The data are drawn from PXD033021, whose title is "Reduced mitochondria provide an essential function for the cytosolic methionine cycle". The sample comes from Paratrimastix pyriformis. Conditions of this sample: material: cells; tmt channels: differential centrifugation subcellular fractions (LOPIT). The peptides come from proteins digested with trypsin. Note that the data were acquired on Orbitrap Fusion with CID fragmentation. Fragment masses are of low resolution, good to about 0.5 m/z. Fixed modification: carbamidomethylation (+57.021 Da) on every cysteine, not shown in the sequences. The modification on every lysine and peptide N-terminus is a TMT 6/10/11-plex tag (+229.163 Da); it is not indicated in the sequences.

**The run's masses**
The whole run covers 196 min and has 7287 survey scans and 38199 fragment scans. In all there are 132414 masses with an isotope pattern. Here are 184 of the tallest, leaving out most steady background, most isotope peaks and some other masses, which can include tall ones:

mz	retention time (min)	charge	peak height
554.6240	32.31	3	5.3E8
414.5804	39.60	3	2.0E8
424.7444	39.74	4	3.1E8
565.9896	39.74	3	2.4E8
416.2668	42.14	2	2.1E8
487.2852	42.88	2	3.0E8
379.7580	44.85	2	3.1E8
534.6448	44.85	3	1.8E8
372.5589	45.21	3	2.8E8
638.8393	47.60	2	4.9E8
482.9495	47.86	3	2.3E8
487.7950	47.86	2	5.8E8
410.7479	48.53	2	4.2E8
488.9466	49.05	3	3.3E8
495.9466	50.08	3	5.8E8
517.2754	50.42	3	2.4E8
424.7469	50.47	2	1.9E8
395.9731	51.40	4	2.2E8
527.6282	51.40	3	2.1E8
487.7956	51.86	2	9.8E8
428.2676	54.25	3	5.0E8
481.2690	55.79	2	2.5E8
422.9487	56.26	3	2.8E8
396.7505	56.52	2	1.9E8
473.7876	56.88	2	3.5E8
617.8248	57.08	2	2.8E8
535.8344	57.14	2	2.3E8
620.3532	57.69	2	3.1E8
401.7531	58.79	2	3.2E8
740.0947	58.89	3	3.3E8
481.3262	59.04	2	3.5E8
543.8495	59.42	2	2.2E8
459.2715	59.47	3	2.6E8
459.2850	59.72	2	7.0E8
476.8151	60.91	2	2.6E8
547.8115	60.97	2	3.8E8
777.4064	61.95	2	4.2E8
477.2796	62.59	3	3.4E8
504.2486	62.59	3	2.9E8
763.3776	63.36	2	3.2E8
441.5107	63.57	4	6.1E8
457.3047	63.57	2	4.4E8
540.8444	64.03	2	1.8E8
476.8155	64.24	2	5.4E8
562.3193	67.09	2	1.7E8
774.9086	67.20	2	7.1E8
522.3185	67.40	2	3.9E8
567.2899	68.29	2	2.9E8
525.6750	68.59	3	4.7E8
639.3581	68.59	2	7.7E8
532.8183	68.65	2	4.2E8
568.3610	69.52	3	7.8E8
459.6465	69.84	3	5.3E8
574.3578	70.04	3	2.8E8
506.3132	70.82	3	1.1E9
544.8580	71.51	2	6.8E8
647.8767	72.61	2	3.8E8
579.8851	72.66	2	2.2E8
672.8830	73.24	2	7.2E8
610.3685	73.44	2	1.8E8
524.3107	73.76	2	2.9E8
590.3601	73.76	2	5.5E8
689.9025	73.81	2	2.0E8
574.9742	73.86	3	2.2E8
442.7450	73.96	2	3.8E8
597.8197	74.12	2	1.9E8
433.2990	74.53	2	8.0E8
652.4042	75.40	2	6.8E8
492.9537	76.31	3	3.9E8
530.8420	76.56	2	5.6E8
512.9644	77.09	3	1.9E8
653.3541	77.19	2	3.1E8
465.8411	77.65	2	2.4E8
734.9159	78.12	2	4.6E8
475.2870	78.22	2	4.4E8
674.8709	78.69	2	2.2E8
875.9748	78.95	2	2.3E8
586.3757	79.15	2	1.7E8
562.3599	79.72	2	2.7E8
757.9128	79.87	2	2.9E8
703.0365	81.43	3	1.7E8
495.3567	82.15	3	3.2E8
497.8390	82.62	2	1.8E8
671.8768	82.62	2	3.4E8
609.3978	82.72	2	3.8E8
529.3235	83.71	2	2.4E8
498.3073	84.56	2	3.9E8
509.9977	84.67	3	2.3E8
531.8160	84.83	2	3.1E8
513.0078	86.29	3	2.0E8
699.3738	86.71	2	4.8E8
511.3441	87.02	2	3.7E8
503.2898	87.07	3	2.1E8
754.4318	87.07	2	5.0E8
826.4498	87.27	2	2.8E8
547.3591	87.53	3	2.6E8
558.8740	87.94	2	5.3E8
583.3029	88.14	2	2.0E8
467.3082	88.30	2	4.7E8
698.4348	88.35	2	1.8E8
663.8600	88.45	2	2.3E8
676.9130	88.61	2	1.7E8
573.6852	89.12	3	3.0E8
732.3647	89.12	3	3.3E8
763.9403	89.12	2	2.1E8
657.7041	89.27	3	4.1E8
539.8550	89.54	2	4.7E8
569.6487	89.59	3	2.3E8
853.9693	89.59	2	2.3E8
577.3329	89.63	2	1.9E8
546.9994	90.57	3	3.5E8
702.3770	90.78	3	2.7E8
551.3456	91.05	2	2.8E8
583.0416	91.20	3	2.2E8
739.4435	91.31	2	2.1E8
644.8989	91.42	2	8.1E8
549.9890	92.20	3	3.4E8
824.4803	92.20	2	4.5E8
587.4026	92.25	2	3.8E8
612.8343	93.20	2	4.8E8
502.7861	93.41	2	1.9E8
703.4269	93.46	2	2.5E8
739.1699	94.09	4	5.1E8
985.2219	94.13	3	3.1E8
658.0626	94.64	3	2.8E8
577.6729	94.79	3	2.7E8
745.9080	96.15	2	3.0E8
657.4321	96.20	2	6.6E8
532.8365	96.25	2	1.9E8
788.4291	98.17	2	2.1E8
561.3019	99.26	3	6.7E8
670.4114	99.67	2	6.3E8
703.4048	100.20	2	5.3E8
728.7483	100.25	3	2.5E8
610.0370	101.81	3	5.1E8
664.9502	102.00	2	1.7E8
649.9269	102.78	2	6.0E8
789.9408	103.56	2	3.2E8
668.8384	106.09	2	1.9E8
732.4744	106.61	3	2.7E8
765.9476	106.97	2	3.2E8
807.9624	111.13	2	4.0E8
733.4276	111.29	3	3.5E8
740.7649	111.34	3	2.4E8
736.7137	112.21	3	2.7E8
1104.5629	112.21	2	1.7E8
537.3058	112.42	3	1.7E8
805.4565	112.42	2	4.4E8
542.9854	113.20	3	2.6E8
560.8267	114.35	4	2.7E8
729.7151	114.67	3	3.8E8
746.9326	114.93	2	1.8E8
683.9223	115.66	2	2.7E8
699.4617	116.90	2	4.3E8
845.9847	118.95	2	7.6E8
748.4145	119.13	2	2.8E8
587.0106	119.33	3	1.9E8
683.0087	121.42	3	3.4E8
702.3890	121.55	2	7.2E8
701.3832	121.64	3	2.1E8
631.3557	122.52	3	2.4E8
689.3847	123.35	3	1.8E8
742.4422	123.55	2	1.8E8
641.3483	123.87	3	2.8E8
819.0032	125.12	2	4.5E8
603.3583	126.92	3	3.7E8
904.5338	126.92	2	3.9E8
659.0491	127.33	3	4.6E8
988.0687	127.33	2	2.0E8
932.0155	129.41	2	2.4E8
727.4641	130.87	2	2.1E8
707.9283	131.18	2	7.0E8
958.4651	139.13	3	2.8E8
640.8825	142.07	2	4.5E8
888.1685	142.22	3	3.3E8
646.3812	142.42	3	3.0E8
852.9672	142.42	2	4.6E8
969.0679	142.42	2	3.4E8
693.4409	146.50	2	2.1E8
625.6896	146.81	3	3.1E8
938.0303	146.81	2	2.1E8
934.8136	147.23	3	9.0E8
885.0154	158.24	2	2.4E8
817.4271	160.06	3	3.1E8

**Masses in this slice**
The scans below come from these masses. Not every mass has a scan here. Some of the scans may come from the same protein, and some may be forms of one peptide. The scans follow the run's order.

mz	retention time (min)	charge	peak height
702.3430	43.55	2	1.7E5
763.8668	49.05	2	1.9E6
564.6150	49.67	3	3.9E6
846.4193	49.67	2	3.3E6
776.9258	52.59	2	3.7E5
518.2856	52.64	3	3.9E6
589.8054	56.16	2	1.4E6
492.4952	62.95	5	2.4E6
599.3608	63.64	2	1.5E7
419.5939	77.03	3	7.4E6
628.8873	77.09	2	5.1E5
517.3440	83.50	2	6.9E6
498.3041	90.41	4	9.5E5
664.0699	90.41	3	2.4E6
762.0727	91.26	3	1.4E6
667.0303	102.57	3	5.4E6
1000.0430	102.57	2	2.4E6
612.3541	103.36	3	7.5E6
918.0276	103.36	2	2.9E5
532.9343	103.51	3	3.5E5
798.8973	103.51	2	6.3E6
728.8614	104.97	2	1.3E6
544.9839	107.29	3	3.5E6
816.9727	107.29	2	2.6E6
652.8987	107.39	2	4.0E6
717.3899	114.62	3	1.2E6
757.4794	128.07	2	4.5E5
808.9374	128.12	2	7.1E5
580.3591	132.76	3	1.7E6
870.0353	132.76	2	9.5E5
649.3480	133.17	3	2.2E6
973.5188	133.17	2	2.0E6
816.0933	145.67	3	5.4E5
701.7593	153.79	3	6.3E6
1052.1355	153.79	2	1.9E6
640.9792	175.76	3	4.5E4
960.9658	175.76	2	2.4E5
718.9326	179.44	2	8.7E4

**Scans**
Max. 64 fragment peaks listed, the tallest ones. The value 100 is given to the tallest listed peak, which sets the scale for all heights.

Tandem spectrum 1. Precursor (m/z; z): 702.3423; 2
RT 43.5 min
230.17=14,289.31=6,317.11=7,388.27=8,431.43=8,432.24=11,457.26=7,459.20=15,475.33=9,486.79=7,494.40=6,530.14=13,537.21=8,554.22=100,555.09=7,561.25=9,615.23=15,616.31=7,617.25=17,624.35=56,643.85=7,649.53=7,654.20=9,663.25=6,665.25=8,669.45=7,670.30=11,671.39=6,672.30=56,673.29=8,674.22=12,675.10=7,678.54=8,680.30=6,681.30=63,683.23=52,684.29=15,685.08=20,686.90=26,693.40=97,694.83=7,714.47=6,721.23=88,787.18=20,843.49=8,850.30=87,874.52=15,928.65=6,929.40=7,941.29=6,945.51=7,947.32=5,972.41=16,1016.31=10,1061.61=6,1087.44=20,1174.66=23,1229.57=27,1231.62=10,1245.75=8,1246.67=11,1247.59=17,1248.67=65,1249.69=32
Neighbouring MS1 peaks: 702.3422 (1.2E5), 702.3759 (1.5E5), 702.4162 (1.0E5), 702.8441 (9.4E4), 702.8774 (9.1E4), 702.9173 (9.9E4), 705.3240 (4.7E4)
Call: SSAMDEPPANR - 98%
From: Actin-binding protein F (PAPYR_115, A0ABQ8UXR4)
Annotation:
554.22,y5
683.23,y6
1087.44,y10
317.11,b1
475.33,b3
721.23,b5
850.30,b6
947.32,b7
1229.57,b10
537.21,y5-NH3
665.25,y6-H2O
693.40,parent-H2O(2+)
555.09,y5 iso1
684.29,y6 iso1

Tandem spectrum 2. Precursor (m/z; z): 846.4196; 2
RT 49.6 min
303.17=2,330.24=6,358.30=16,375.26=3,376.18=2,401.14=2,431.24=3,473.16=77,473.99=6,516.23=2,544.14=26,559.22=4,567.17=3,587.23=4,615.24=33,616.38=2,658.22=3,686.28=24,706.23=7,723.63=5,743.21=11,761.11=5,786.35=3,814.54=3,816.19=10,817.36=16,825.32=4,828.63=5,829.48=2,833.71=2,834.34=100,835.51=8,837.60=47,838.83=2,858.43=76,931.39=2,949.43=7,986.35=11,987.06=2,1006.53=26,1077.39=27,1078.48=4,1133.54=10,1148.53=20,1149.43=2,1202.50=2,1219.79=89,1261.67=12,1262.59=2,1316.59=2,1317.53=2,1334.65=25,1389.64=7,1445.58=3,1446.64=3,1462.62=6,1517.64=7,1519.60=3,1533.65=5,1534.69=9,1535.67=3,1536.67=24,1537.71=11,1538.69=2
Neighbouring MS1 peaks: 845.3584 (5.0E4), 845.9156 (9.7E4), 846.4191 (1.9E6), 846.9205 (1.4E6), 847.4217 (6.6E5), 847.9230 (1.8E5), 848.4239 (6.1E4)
Call: QDAAAGDQFQQGAR - 99%
From: Actin-binding protein F (PAPYR_115, A0ABQ8UXR4)
Annotation:
303.17,y3
431.24,y4
559.22,y5
706.23,y6
834.34,y7
949.43,y8
1006.53,y9
1077.39,y10
1148.53,y11
1219.79,y12
1334.65,y13
358.30,b1
473.16,b2
544.14,b3
615.24,b4
686.28,b5
743.21,b6
858.43,b7
986.35,b8
1133.54,b9
1261.67,b10
1389.64,b11
1446.64,b12
1517.64,b13
817.36,y7-NH3
931.39,y8-H2O
1202.50,y12-NH3
1316.59,y13-H2O
330.24,a1
516.23,a3
587.23,a4
658.22,a5
837.60,parent-H2O(2+)
473.99,b2 iso1
616.38,b4 iso1
835.51,y7 iso1
1078.48,y10 iso1
1149.43,y11 iso1
1262.59,b10 iso1

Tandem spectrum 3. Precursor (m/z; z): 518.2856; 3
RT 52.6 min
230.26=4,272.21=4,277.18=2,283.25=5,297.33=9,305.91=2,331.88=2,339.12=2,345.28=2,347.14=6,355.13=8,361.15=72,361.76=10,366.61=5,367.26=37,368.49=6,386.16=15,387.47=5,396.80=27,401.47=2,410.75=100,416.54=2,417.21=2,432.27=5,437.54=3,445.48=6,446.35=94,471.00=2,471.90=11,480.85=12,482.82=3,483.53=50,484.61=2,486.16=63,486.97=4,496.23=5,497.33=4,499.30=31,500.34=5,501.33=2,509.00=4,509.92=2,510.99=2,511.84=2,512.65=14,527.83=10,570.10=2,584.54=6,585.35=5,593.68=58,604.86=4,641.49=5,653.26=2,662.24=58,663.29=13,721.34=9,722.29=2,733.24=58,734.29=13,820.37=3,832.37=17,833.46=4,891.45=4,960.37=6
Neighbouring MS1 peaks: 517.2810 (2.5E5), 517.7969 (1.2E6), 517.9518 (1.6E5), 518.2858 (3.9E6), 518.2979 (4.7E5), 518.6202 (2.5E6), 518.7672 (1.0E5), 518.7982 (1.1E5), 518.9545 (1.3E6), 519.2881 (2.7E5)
Call: HPEQVAYINPR - 99%
From: Actin-binding protein F (PAPYR_115, A0ABQ8UXR4)
Annotation:
272.21,y2
386.16,y3
499.30,y4
662.24,y5
331.88,y5(2+)
733.24,y6
832.37,y7
960.37,y8
480.85,y8(2+)
593.68,y10(2+)
297.33,b3(2+)
721.34,b4
361.15,b4(2+)
820.37,b5
410.75,b5(2+)
891.45,b6
446.35,b6(2+)
527.83,b7(2+)
641.49,b9(2+)
339.12,a1
367.26,b1 or y6(2+)
512.65,parent-H2O(3+)
500.34,y4 iso1
663.29,y5 iso1
722.29,b4 iso1
734.29,y6 iso1
833.46,y7 iso1

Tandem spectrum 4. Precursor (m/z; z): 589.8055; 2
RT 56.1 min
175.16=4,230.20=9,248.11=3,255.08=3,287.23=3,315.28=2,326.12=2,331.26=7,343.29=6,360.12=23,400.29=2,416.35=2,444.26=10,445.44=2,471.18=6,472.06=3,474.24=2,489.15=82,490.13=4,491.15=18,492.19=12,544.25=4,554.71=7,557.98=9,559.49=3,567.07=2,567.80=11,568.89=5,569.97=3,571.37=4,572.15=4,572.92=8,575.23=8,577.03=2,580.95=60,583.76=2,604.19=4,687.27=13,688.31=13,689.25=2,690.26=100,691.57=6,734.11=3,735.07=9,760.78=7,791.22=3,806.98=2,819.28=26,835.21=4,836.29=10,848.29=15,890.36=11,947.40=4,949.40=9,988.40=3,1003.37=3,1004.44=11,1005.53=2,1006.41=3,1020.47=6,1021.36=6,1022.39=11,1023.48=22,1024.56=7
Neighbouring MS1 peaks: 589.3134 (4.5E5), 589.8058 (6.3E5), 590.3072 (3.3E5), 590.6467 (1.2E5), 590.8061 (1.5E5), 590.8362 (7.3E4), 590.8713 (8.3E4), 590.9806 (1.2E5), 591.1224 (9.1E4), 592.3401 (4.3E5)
Call: TIMDEANR - 99%
From: Actin-binding protein F (PAPYR_115, A0ABQ8UXR4)
Annotation:
175.16,y1
360.12,y3
489.15,y4
604.19,y5
848.29,y7
331.26,b1
444.26,b2
575.23,b3
690.26,b4
819.28,b5
890.36,b6
1004.44,b7
471.18,y4-H2O
580.95,parent-H2O(2+)
445.44,b2 iso1
490.13,y4 iso1
1005.53,b7 iso1

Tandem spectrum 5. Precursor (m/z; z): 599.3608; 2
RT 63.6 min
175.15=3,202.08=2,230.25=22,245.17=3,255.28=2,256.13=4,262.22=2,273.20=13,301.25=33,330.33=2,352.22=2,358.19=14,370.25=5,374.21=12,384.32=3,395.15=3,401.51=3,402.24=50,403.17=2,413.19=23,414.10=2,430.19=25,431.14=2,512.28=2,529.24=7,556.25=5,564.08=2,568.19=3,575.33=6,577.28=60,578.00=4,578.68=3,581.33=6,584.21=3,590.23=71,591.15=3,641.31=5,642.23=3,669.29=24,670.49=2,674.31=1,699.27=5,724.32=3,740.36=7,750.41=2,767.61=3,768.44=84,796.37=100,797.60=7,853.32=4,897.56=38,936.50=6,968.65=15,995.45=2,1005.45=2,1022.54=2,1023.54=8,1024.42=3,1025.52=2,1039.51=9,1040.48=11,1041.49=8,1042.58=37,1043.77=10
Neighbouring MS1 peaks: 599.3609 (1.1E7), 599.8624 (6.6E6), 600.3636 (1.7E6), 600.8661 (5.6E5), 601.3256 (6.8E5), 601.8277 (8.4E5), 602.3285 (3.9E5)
Call: ATPGLVPASR - 99%
From: Actin-binding protein F (PAPYR_115, A0ABQ8UXR4)
Annotation:
175.15,y1
430.19,y4
529.24,y5
699.27,y7
796.37,y8
897.56,y9
301.25,b1
402.24,b2
556.25,b4
669.29,b5
768.44,b6
936.50,b8
1023.54,b9
245.17,y2-NH3
413.19,y4-NH3
512.28,y5-NH3
384.32,b2-H2O
750.41,b6-H2O
273.20,a1
374.21,a2
590.23,parent-H2O(2+)
403.17,b2 iso1
414.10,y4-NH3 iso1
431.14,y4 iso1
670.49,b5 iso1
1024.42,b9 iso1

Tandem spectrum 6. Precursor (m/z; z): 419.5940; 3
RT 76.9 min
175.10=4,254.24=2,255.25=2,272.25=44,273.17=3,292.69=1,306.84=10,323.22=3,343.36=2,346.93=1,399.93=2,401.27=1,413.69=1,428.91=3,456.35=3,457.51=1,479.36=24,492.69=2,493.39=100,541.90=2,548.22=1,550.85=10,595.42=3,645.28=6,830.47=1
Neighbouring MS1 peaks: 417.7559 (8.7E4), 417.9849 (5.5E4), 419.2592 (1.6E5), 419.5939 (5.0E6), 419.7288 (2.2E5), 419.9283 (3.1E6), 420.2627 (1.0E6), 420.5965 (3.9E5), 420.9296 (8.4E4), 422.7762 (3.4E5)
Call: LLRPFEPR - 99%
From: Actin-binding protein F (PAPYR_115, A0ABQ8UXR4)
Annotation:
175.10,y1
272.25,y2
645.28,y5
323.22,y5(2+)
456.35,b2
306.84,b3(2+)
428.91,b5(2+)
493.39,b6(2+)
541.90,b7(2+)
595.42,b3-NH3
457.51,b2 iso1

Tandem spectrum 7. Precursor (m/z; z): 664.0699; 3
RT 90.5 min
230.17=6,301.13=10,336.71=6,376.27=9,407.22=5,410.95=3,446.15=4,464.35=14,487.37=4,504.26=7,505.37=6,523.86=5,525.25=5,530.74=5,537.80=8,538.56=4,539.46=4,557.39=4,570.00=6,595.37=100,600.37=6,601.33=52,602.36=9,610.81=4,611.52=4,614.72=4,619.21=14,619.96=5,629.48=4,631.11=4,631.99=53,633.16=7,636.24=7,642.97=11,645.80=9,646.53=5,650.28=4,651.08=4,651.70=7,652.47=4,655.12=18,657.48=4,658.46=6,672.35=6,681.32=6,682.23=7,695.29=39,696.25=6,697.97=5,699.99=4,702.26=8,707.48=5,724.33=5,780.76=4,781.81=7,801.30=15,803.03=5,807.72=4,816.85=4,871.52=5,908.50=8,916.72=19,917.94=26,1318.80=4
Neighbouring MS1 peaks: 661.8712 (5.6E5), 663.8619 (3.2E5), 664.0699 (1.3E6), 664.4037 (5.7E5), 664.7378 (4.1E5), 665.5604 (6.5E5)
Call: KLLNFDEAPQK - 99%
From: Actin-binding protein F (PAPYR_115, A0ABQ8UXR4)
Annotation:
376.27,y1
504.26,y2
601.33,y3
301.13,y3(2+)
672.35,y4
336.71,y4(2+)
801.30,y5
645.80,y9(2+)
702.26,y10(2+)
407.22,b3(2+)
464.35,b4(2+)
537.80,b5(2+)
595.37,b6(2+)
1318.80,b7
695.29,b8(2+)
602.36,y3 iso1

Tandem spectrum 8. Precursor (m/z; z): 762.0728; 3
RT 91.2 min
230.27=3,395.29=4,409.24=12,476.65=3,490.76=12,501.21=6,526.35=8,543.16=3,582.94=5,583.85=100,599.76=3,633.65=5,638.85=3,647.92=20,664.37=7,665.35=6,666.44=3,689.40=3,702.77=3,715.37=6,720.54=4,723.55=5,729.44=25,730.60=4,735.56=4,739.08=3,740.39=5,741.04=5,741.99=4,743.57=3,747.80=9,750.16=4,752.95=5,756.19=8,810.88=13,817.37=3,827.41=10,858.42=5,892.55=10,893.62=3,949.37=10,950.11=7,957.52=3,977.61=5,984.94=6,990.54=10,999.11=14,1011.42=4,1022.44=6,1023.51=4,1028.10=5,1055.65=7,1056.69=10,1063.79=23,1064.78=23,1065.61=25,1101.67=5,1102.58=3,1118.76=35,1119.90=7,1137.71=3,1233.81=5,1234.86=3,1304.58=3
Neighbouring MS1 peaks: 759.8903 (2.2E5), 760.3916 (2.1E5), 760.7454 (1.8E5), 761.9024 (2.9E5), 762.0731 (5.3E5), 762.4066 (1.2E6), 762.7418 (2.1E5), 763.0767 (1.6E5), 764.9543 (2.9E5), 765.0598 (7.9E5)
Call: TKEYADQYYYNVLR - 99%
From: Actin-binding protein F (PAPYR_115, A0ABQ8UXR4)
Annotation:
501.21,y4
664.37,y5
827.41,y6
990.54,y7
1118.76,y8
1304.58,y10
977.61,y13(2+)
409.24,b3(2+)
490.76,b4(2+)
526.35,b5(2+)
583.85,b6(2+)
647.92,b7(2+)
729.44,b8(2+)
810.88,b9(2+)
892.55,b10(2+)
949.37,b11(2+)
999.11,b12(2+)
1055.65,b13(2+)
756.19,parent-H2O(3+)
1119.90,y8 iso1

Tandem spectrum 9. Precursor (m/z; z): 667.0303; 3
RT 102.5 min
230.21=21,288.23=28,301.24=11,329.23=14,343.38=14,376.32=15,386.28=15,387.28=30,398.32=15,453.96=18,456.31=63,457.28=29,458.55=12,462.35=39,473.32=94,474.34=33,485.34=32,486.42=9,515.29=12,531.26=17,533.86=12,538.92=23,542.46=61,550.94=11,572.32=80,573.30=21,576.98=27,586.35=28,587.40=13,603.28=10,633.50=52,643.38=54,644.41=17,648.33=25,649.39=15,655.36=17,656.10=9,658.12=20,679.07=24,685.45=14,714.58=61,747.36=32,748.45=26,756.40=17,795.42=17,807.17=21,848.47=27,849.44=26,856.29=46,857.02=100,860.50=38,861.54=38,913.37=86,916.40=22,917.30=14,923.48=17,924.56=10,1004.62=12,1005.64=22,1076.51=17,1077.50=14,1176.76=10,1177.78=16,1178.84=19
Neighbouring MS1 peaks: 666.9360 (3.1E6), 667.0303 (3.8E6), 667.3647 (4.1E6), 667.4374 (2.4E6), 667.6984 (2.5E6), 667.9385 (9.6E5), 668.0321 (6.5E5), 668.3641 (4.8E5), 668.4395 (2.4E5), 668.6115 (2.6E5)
Call: LLPNQQCCLAGQVIR - 99%
From: Actin-binding protein F (PAPYR_115, A0ABQ8UXR4)
Annotation:
288.23,y2
387.28,y3
515.29,y4
572.32,y5
643.38,y6
756.40,y7
916.40,y8
1076.51,y9
538.92,y9(2+)
603.28,y10(2+)
343.38,b1
456.31,b2
795.42,b5
923.48,b6
542.46,b7(2+)
679.07,b9(2+)
714.58,b10(2+)
807.17,b12(2+)
856.29,b13(2+)
913.37,b14(2+)
573.30,y5 iso1
644.41,y6 iso1
917.30,y8 iso1
924.56,b6 iso1
1077.50,y9 iso1

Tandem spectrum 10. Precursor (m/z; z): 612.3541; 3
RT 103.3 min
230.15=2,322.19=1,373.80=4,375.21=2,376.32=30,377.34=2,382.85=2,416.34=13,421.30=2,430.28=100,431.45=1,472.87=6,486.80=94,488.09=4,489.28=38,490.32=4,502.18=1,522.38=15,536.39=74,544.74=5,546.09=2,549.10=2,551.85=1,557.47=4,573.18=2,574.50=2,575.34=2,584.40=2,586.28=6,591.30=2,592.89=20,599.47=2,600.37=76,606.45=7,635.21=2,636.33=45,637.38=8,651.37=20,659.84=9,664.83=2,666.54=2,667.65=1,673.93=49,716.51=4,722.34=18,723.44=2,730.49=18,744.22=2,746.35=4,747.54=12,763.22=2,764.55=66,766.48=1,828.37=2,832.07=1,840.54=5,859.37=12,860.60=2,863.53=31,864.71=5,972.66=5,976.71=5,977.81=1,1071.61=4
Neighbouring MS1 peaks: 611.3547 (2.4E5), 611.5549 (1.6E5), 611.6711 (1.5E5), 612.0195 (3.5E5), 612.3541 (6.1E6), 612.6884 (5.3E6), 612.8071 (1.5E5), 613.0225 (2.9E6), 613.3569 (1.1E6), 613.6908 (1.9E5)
Call: YEEAHLVQFLK - 99%
From: Actin-binding protein F (PAPYR_115, A0ABQ8UXR4)
Annotation:
376.32,y1
489.28,y2
636.33,y3
764.55,y4
863.53,y5
976.71,y6
557.47,y7(2+)
592.89,y8(2+)
522.38,b2
651.37,b3
722.34,b4
859.37,b5
430.28,b5(2+)
972.66,b6
486.80,b6(2+)
1071.61,b7
536.39,b7(2+)
600.37,b8(2+)
673.93,b9(2+)
730.49,b10(2+)
747.54,y4-NH3
421.30,b5-H2O(2+)
591.30,b8-H2O(2+)
664.83,b9-H2O(2+)
606.45,parent-H2O(3+)
377.34,y1 iso1
490.32,y2 iso1
637.38,y3 iso1
723.44,b4 iso1
864.71,y5 iso1
977.81,y6 iso1

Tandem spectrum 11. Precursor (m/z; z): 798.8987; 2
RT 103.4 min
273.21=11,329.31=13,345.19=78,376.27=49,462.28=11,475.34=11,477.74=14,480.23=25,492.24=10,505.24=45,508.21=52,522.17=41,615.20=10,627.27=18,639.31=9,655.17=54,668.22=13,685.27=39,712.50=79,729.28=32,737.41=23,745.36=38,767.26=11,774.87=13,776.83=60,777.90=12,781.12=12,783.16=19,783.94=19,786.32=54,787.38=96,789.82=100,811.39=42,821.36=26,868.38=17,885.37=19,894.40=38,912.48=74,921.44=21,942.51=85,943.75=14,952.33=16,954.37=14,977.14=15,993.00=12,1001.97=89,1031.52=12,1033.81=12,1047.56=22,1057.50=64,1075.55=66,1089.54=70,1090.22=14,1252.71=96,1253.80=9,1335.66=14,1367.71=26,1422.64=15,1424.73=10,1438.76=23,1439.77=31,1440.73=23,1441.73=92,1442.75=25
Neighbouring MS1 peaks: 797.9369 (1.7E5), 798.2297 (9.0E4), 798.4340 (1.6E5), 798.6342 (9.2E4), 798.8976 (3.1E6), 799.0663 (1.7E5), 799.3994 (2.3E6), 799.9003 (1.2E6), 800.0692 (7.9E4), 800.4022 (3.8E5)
Call: DYFGVTYPYSR - 99%
From: Actin-binding protein F (PAPYR_115, A0ABQ8UXR4)
Annotation:
522.17,y4
685.27,y5
786.32,y6
885.37,y7
942.51,y8
1089.54,y9
1252.71,y10
345.19,b1
508.21,b2
712.50,b4
811.39,b5
912.48,b6
1075.55,b7
1335.66,b9
1422.64,b10
505.24,y4-NH3
868.38,y7-NH3
1057.50,b7-H2O
480.23,a2
1047.56,a7
627.27,a3 or y10(2+)
789.82,parent-H2O(2+)
1253.80,y10 iso1

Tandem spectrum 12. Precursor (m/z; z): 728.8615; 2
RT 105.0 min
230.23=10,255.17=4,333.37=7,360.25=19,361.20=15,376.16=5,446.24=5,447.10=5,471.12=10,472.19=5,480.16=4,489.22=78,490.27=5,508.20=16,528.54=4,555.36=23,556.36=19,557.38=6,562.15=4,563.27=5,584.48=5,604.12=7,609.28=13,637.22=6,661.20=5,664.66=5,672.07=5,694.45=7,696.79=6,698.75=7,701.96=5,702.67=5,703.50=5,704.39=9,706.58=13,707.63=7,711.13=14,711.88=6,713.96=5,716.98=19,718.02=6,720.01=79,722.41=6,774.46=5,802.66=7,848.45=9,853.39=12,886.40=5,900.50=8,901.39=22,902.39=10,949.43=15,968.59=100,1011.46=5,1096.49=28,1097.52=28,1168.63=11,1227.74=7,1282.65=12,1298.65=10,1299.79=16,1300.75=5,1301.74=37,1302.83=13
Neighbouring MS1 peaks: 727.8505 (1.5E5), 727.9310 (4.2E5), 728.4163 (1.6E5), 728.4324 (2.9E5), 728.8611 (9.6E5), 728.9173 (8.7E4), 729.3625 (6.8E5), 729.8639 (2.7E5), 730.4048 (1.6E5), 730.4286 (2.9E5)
Against scan 4, the neutral mass is about 278.11 Da heavier. Recurring here: scan 4's y3, y4 and y7. Shifted by that mass: that scan's b1 to 609.28 (b3 here), b2 to 722.41 (b4 here), b3 to 853.39 (b5 here), b4 to 968.59 (b6 here), b5 to 1097.52 (b7 here).
Call: MFTIMDEANR - 99%
From: Actin-binding protein F (PAPYR_115, A0ABQ8UXR4)
Annotation:
360.25,y3
489.22,y4
848.45,y7
949.43,y8
1096.49,y9
361.20,b1
508.20,b2
609.28,b3
722.41,b4
853.39,b5
968.59,b6
1097.52,b7
1168.63,b8
1282.65,b9
704.39,b4-H2O
694.45,a4
720.01,parent-H2O(2+)

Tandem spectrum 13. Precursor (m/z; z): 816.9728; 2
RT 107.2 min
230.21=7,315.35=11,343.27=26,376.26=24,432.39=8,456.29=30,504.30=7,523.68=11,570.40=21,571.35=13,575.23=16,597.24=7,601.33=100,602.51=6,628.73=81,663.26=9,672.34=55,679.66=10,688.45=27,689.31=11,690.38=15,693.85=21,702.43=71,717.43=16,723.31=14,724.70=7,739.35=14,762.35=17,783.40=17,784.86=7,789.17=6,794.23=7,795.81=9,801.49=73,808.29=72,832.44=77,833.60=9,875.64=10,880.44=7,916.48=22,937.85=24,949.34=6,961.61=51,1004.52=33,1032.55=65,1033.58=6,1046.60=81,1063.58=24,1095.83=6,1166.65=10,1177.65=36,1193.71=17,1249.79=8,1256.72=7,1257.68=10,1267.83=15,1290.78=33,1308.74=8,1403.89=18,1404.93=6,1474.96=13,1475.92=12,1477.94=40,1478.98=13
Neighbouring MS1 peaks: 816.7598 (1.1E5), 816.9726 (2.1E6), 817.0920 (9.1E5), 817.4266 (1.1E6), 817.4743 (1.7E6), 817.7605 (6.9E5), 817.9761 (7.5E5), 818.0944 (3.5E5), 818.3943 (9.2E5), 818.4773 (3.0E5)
Relative to scan 7, this peptide measures about 357.26 Da lighter. The peaks in common include that scan's y1, y2, y3, y4 and y5. Moved by the same mass: that scan's b7 to 961.61 (b6 here).
Call: LLNFDEAPQK - 99%
From: Actin-binding protein F (PAPYR_115, A0ABQ8UXR4)
Annotation:
376.26,y1
504.30,y2
601.33,y3
672.34,y4
801.49,y5
916.48,y6
1063.58,y7
1177.65,y8
1290.78,y9
343.27,b1
456.29,b2
570.40,b3
717.43,b4
832.44,b5
961.61,b6
1032.55,b7
1257.68,b9
783.40,y5-H2O
315.35,a1
808.29,parent-H2O(2+)
602.51,y3 iso1
833.60,b5 iso1
1033.58,b7 iso1

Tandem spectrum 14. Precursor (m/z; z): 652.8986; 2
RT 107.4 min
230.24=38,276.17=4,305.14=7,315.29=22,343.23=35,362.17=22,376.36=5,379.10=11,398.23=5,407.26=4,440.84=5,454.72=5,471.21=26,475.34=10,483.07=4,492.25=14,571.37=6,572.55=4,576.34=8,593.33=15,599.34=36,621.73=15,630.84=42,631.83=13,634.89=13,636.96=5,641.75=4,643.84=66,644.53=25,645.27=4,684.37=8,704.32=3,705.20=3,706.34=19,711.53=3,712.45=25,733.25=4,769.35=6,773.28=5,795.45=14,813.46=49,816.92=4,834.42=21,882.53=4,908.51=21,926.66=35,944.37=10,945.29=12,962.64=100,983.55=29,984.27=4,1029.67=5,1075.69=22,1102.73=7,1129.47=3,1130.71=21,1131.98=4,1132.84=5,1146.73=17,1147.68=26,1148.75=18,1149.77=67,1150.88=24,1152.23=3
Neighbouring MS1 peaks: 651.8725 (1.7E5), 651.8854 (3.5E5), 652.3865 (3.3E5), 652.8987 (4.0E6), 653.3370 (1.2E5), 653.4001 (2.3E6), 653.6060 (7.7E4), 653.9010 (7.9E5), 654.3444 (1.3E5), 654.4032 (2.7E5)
Call: IQQLTIGFR - 99%
From: Actin-binding protein F (PAPYR_115, A0ABQ8UXR4)
Annotation:
379.10,y3
492.25,y4
593.33,y5
706.34,y6
834.42,y7
962.64,y8
343.23,b1
471.21,b2
599.34,b3
712.45,b4
813.46,b5
926.66,b6
983.55,b7
1130.71,b8
305.14,y2-NH3
362.17,y3-NH3
576.34,y5-NH3
795.45,b5-H2O
908.51,b6-H2O
315.29,a1
571.37,a3
1102.73,a8
643.84,parent-H2O(2+)

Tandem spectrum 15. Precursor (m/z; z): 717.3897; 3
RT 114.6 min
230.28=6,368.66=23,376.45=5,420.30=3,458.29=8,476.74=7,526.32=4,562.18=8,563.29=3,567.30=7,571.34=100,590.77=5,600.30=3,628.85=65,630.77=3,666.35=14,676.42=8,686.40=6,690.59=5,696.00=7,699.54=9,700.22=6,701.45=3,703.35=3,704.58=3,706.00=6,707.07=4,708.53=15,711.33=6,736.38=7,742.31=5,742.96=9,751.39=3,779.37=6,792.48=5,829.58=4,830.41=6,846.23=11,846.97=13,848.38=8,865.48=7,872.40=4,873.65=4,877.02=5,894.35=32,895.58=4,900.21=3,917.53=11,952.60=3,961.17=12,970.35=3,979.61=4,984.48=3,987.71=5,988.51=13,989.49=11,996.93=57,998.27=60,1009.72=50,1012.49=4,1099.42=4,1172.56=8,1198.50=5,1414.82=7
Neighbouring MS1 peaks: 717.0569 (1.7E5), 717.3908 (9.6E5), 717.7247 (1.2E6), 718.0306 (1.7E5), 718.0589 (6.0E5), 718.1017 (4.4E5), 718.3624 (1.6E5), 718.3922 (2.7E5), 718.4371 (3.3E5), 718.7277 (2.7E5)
Call: SSYVLDDYIEGFKR - 99%
From: Actin-binding protein F (PAPYR_115, A0ABQ8UXR4)
Annotation:
368.66,y4(2+)
865.48,y5
571.34,y7(2+)
628.85,y8(2+)
686.40,y9(2+)
742.96,y10(2+)
792.48,y11(2+)
917.53,y13(2+)
567.30,b3
666.35,b4
779.37,b5
894.35,b6
1172.56,b8
1414.82,b10
988.51,b13(2+)
848.38,y5-NH3
562.18,y7-H2O(2+)
751.39,a5

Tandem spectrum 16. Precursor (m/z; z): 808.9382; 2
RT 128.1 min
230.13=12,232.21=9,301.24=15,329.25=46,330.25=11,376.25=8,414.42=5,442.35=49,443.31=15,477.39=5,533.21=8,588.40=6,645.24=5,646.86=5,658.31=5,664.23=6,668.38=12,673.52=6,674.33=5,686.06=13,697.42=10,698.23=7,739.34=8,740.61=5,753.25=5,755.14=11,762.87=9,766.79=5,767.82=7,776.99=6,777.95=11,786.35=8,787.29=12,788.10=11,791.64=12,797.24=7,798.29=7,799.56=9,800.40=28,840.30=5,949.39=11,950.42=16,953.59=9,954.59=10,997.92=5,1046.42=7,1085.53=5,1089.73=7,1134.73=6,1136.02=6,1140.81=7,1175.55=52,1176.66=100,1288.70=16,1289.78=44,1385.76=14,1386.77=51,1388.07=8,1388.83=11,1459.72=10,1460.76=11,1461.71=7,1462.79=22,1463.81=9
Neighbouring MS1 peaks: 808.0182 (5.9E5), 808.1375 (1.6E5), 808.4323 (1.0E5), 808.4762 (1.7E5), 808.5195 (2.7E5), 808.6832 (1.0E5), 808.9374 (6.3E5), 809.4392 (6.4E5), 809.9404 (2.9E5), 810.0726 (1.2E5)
Call: VLPEATLWMDGR - 99%
From: Actin-binding protein F (PAPYR_115, A0ABQ8UXR4)
Annotation:
232.21,y2
664.23,y5
949.39,y8
1175.55,y10
588.40,y10(2+)
1288.70,y11
329.25,b1
442.35,b2
668.38,b4
739.34,b5
953.59,b7
1385.76,b10
301.24,a1
414.42,a2
443.31,b2 iso1

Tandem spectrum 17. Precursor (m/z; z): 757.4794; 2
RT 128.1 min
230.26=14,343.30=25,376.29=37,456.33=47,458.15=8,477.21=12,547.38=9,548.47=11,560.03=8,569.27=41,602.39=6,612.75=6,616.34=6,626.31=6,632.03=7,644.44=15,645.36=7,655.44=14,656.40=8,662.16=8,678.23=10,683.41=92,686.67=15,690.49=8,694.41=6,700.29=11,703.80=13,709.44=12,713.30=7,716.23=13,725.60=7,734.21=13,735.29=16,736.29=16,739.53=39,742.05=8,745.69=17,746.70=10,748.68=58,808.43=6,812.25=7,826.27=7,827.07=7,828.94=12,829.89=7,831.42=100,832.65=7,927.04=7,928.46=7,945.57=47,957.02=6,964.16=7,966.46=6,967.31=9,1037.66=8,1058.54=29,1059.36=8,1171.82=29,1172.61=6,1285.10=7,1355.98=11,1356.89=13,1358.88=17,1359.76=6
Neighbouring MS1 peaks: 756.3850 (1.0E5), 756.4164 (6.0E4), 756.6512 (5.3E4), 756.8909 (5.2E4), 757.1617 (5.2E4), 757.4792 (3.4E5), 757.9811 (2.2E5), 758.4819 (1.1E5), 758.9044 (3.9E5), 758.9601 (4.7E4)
Call: LLLNPWATK - 99%
From: Actin-binding protein F (PAPYR_115, A0ABQ8UXR4)
Annotation:
376.29,y1
477.21,y2
548.47,y3
734.21,y4
831.42,y5
945.57,y6
1058.54,y7
1171.82,y8
343.30,b1
456.33,b2
569.27,b3
683.41,b4
966.46,b6
1037.66,b7
928.46,y6-NH3
655.44,a4
748.68,parent-H2O(2+)
1059.36,y7 iso1

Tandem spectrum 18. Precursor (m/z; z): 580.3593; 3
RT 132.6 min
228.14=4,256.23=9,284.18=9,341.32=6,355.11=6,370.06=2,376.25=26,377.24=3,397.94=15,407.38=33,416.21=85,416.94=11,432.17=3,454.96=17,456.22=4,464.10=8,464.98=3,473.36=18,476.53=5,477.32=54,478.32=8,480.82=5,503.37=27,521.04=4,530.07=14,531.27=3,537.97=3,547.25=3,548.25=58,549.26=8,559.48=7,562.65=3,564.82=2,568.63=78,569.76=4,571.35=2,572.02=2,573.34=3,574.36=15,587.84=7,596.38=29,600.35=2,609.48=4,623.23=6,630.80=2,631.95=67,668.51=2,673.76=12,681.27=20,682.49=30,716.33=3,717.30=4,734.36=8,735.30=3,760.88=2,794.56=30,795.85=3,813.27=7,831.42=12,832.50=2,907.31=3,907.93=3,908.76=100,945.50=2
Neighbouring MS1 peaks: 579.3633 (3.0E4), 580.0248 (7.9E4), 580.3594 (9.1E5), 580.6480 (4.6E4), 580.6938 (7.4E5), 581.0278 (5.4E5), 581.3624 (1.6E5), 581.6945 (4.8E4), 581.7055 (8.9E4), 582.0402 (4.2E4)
Against scan 17, the neutral mass is about 225.11 Da heavier. Shared peaks include scan 17's y1, y2, y3, y4, y5 and y6. Shifted by that mass: scan 17's b2 to 681.27 (b4 here), b3 to 794.56 (b5 here), b4 to 908.76 (b6 here).
Call: PQLLLNPWATK - 99%
From: Actin-binding protein F (PAPYR_115, A0ABQ8UXR4)
Annotation:
376.25,y1
477.32,y2
548.25,y3
734.36,y4
831.42,y5
416.21,y5(2+)
945.50,y6
473.36,y6(2+)
530.07,y7(2+)
681.27,b4
794.56,b5
397.94,b5(2+)
908.76,b6
454.96,b6(2+)
503.37,b7(2+)
596.38,b8(2+)
631.95,b9(2+)
682.49,b10(2+)
407.38,y5-H2O(2+)
574.36,parent-H2O(3+)
377.24,y1 iso1
478.32,y2 iso1
549.26,y3 iso1
735.30,y4 iso1
832.50,y5 iso1

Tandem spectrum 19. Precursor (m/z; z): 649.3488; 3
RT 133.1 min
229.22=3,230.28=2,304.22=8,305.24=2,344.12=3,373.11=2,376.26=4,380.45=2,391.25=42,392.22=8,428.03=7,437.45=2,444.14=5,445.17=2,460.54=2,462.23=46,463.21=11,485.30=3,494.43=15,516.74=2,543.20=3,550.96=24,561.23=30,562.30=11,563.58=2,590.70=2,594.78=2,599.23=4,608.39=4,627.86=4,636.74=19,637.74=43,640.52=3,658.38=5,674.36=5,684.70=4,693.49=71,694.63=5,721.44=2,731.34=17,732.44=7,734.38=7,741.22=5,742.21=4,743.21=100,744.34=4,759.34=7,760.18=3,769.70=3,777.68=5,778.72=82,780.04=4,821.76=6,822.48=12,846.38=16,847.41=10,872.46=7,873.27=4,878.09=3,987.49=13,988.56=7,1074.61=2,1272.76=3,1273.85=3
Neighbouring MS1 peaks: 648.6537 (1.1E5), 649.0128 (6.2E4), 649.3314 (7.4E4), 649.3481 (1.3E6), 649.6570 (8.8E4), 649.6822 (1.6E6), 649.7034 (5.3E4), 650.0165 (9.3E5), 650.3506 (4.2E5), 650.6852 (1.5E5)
Call: EIDATLDLDGLVASER - 99%
From: Actin-binding protein F (PAPYR_115, A0ABQ8UXR4)
Annotation:
304.22,y2
391.25,y3
462.23,y4
561.23,y5
674.36,y6
731.34,y7
846.38,y8
1074.61,y10
658.38,b4
759.34,b5
872.46,b6
987.49,b7
494.43,b7(2+)
550.96,b8(2+)
608.39,b9(2+)
1272.76,b10
636.74,b10(2+)
693.49,b11(2+)
743.21,b12(2+)
778.72,b13(2+)
373.11,y3-H2O
627.86,b10-H2O(2+)
392.22,y3 iso1
463.21,y4 iso1
562.30,y5 iso1
732.44,y7 iso1
760.18,b5 iso1
847.41,y8 iso1
873.27,b6 iso1
988.56,b7 iso1

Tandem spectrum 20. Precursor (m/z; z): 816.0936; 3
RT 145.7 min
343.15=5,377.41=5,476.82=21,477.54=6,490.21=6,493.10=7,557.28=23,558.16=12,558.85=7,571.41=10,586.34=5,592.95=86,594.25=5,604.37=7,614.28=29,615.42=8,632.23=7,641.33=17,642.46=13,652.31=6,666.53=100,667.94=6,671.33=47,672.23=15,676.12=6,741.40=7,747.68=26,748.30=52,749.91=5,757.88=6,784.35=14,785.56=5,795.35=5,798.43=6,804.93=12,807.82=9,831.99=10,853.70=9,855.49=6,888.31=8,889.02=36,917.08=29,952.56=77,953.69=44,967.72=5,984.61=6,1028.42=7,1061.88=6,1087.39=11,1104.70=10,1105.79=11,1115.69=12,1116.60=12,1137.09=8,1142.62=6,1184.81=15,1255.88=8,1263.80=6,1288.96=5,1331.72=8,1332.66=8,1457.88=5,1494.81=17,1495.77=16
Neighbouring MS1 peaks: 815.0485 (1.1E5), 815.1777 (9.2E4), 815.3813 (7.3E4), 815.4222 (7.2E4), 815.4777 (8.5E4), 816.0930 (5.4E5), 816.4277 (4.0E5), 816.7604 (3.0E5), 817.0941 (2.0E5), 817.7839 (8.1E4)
Call: VLAGAPDMEAFYPALGGPDAVR - 99%
From: Actin-binding protein F (PAPYR_115, A0ABQ8UXR4)
Annotation:
557.28,y5
614.28,y6
671.33,y7
784.35,y8
855.49,y9
952.56,y10
476.82,y10(2+)
1115.69,y11
967.72,y19(2+)
641.33,b5
853.70,b7
984.61,b8
1184.81,b10
592.95,b10(2+)
1331.72,b11
666.53,b11(2+)
1494.81,b12
748.30,b12(2+)
831.99,b14(2+)
917.08,b16(2+)
1087.39,b20(2+)
615.42,y6 iso1
672.23,y7 iso1
953.69,y10 iso1
1332.66,b11 iso1
1495.77,b12 iso1

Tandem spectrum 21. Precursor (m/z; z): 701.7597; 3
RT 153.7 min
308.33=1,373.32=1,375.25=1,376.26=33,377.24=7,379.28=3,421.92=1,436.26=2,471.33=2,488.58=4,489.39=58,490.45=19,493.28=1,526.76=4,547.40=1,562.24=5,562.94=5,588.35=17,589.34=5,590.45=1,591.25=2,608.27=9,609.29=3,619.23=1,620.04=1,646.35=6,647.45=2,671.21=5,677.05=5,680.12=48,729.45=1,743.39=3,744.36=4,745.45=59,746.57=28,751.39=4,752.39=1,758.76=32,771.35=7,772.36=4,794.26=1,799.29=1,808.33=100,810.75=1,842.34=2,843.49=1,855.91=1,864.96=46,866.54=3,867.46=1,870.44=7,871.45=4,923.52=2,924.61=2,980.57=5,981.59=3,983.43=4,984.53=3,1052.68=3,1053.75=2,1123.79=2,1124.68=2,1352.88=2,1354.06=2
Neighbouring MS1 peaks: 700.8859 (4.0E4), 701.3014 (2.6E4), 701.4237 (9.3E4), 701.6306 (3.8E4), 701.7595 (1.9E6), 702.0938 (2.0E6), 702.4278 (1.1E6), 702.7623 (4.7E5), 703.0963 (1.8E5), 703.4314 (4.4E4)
Call: GFLVVPPLAGGDYVLK - 99%
From: Actin-binding protein F (PAPYR_115, A0ABQ8UXR4)
Annotation:
376.26,y1
489.39,y2
588.35,y3
751.39,y4
866.54,y5
980.57,y7
680.12,y11(2+)
646.35,b4
745.45,b5
1052.68,b8
1123.79,b9
562.24,b9(2+)
677.05,b12(2+)
758.76,b13(2+)
808.33,b14(2+)
864.96,b15(2+)
377.24,y1 iso1
490.45,y2 iso1
589.34,y3 iso1
647.45,b4 iso1
746.57,b5 iso1
752.39,y4 iso1
867.46,y5 iso1
981.59,y7 iso1
1053.75,b8 iso1

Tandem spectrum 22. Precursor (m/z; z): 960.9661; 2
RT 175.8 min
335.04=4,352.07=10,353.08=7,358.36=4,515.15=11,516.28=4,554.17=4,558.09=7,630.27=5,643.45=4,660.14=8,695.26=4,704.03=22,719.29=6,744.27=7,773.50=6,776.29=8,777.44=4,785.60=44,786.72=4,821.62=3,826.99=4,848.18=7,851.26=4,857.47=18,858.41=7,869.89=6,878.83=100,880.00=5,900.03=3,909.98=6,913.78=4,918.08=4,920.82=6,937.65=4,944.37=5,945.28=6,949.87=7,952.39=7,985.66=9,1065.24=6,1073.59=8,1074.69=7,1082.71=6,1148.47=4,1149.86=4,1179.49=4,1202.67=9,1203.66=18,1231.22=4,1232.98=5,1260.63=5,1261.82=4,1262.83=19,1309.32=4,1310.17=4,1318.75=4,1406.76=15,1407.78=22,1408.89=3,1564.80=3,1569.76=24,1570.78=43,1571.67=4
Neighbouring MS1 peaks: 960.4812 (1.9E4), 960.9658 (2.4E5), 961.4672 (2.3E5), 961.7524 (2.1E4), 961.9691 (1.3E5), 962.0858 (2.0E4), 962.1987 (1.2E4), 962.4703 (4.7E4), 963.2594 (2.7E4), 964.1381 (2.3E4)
Call: QSLGELSEEGFYWF - 99%
From: Actin-binding protein F (PAPYR_115, A0ABQ8UXR4)
Annotation:
352.07,y2
515.15,y3
719.29,y5
848.18,y6
358.36,b1
744.27,b5
857.47,b6
944.37,b7
1073.59,b8
1202.67,b9
1406.76,b11
1569.76,b12
516.28,y3 iso1
858.41,b6 iso1

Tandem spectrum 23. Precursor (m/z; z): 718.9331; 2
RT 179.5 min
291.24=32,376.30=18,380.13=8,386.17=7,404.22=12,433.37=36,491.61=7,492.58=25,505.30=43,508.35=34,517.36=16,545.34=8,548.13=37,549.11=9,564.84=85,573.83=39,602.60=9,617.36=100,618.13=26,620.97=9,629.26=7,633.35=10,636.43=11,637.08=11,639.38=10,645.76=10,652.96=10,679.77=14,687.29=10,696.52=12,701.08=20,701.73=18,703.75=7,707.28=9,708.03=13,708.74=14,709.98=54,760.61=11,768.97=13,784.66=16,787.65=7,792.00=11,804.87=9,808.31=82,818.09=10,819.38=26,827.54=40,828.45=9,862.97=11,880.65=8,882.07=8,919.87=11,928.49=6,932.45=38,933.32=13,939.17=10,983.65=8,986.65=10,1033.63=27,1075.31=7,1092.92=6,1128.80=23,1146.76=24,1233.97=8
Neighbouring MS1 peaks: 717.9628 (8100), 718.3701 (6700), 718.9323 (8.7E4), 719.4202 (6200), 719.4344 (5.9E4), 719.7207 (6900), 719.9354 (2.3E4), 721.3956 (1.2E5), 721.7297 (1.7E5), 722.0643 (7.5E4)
Call: VYTLLLTLSGQ - 99%
From: Actin-binding protein F (PAPYR_115, A0ABQ8UXR4)
Annotation:
291.24,y3
404.22,y4
505.30,y5
819.38,b5
932.45,b6
1033.63,b7
1146.76,b8
386.17,y4-H2O
928.49,y9-NH3
1128.80,b8-H2O
709.98,parent-H2O(2+)
933.32,b6 iso1

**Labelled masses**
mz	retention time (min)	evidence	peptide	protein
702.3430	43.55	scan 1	SSAMDEPPANR	Actin-binding protein F (A0ABQ8UXR4)
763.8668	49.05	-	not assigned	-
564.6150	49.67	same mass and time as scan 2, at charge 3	QDAAAGDQFQQGAR	Actin-binding protein F (A0ABQ8UXR4)
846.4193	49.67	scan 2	QDAAAGDQFQQGAR	Actin-binding protein F (A0ABQ8UXR4)
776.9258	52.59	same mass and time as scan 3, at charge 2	HPEQVAYINPR	Actin-binding protein F (A0ABQ8UXR4)
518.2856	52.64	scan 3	HPEQVAYINPR	Actin-binding protein F (A0ABQ8UXR4)
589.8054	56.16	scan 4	TIMDEANR	Actin-binding protein F (A0ABQ8UXR4)
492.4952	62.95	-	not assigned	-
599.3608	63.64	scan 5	ATPGLVPASR	Actin-binding protein F (A0ABQ8UXR4)
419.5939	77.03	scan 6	LLRPFEPR	Actin-binding protein F (A0ABQ8UXR4)
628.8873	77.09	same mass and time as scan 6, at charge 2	LLRPFEPR	Actin-binding protein F (A0ABQ8UXR4)
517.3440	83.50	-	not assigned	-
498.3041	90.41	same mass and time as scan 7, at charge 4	KLLNFDEAPQK	Actin-binding protein F (A0ABQ8UXR4)
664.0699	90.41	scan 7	KLLNFDEAPQK	Actin-binding protein F (A0ABQ8UXR4)
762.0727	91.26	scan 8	TKEYADQYYYNVLR	Actin-binding protein F (A0ABQ8UXR4)
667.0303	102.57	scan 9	LLPNQQCCLAGQVIR	Actin-binding protein F (A0ABQ8UXR4)
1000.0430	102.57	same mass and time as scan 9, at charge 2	LLPNQQCCLAGQVIR	Actin-binding protein F (A0ABQ8UXR4)
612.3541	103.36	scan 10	YEEAHLVQFLK	Actin-binding protein F (A0ABQ8UXR4)
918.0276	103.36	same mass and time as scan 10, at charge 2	YEEAHLVQFLK	Actin-binding protein F (A0ABQ8UXR4)
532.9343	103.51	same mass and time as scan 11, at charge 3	DYFGVTYPYSR	Actin-binding protein F (A0ABQ8UXR4)
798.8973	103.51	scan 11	DYFGVTYPYSR	Actin-binding protein F (A0ABQ8UXR4)
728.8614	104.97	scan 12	MFTIMDEANR	Actin-binding protein F (A0ABQ8UXR4)
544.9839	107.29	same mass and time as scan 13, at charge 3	LLNFDEAPQK	Actin-binding protein F (A0ABQ8UXR4)
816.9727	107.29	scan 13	LLNFDEAPQK	Actin-binding protein F (A0ABQ8UXR4)
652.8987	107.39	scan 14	IQQLTIGFR	Actin-binding protein F (A0ABQ8UXR4)
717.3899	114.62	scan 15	SSYVLDDYIEGFKR	Actin-binding protein F (A0ABQ8UXR4)
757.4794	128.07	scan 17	LLLNPWATK	Actin-binding protein F (A0ABQ8UXR4)
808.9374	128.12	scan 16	VLPEATLWMDGR	Actin-binding protein F (A0ABQ8UXR4)
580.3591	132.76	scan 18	PQLLLNPWATK	Actin-binding protein F (A0ABQ8UXR4)
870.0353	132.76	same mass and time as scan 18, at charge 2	PQLLLNPWATK	Actin-binding protein F (A0ABQ8UXR4)
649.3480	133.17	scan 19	EIDATLDLDGLVASER	Actin-binding protein F (A0ABQ8UXR4)
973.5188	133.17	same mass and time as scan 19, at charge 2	EIDATLDLDGLVASER	Actin-binding protein F (A0ABQ8UXR4)
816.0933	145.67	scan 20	VLAGAPDMEAFYPALGGPDAVR	Actin-binding protein F (A0ABQ8UXR4)
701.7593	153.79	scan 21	GFLVVPPLAGGDYVLK	Actin-binding protein F (A0ABQ8UXR4)
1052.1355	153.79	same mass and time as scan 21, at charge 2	GFLVVPPLAGGDYVLK	Actin-binding protein F (A0ABQ8UXR4)
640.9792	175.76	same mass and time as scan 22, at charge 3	QSLGELSEEGFYWF	Actin-binding protein F (A0ABQ8UXR4)
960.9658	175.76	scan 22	QSLGELSEEGFYWF	Actin-binding protein F (A0ABQ8UXR4)
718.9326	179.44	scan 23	VYTLLLTLSGQ	Actin-binding protein F (A0ABQ8UXR4)

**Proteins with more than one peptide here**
- Scans 1, 2, 3, 4, 5, 6, 7, 8, 9, 10, 11, 12, 13, 14, 15, 16, 17, 18, 19, 20, 21, 22 and 23: 23 peptides of Actin-binding protein F (PAPYR_115, A0ABQ8UXR4). These scans cover residues 98-108, 120-130, 166-179, 311-321, 326-350, 401-422, 477-492, 553-574, 802-810, 932-946, 983-998, 1133-1143, 1150-1163, 1263-1270, 1328-1338, 1493-1503 and 1611-1634 of its 2416 residues.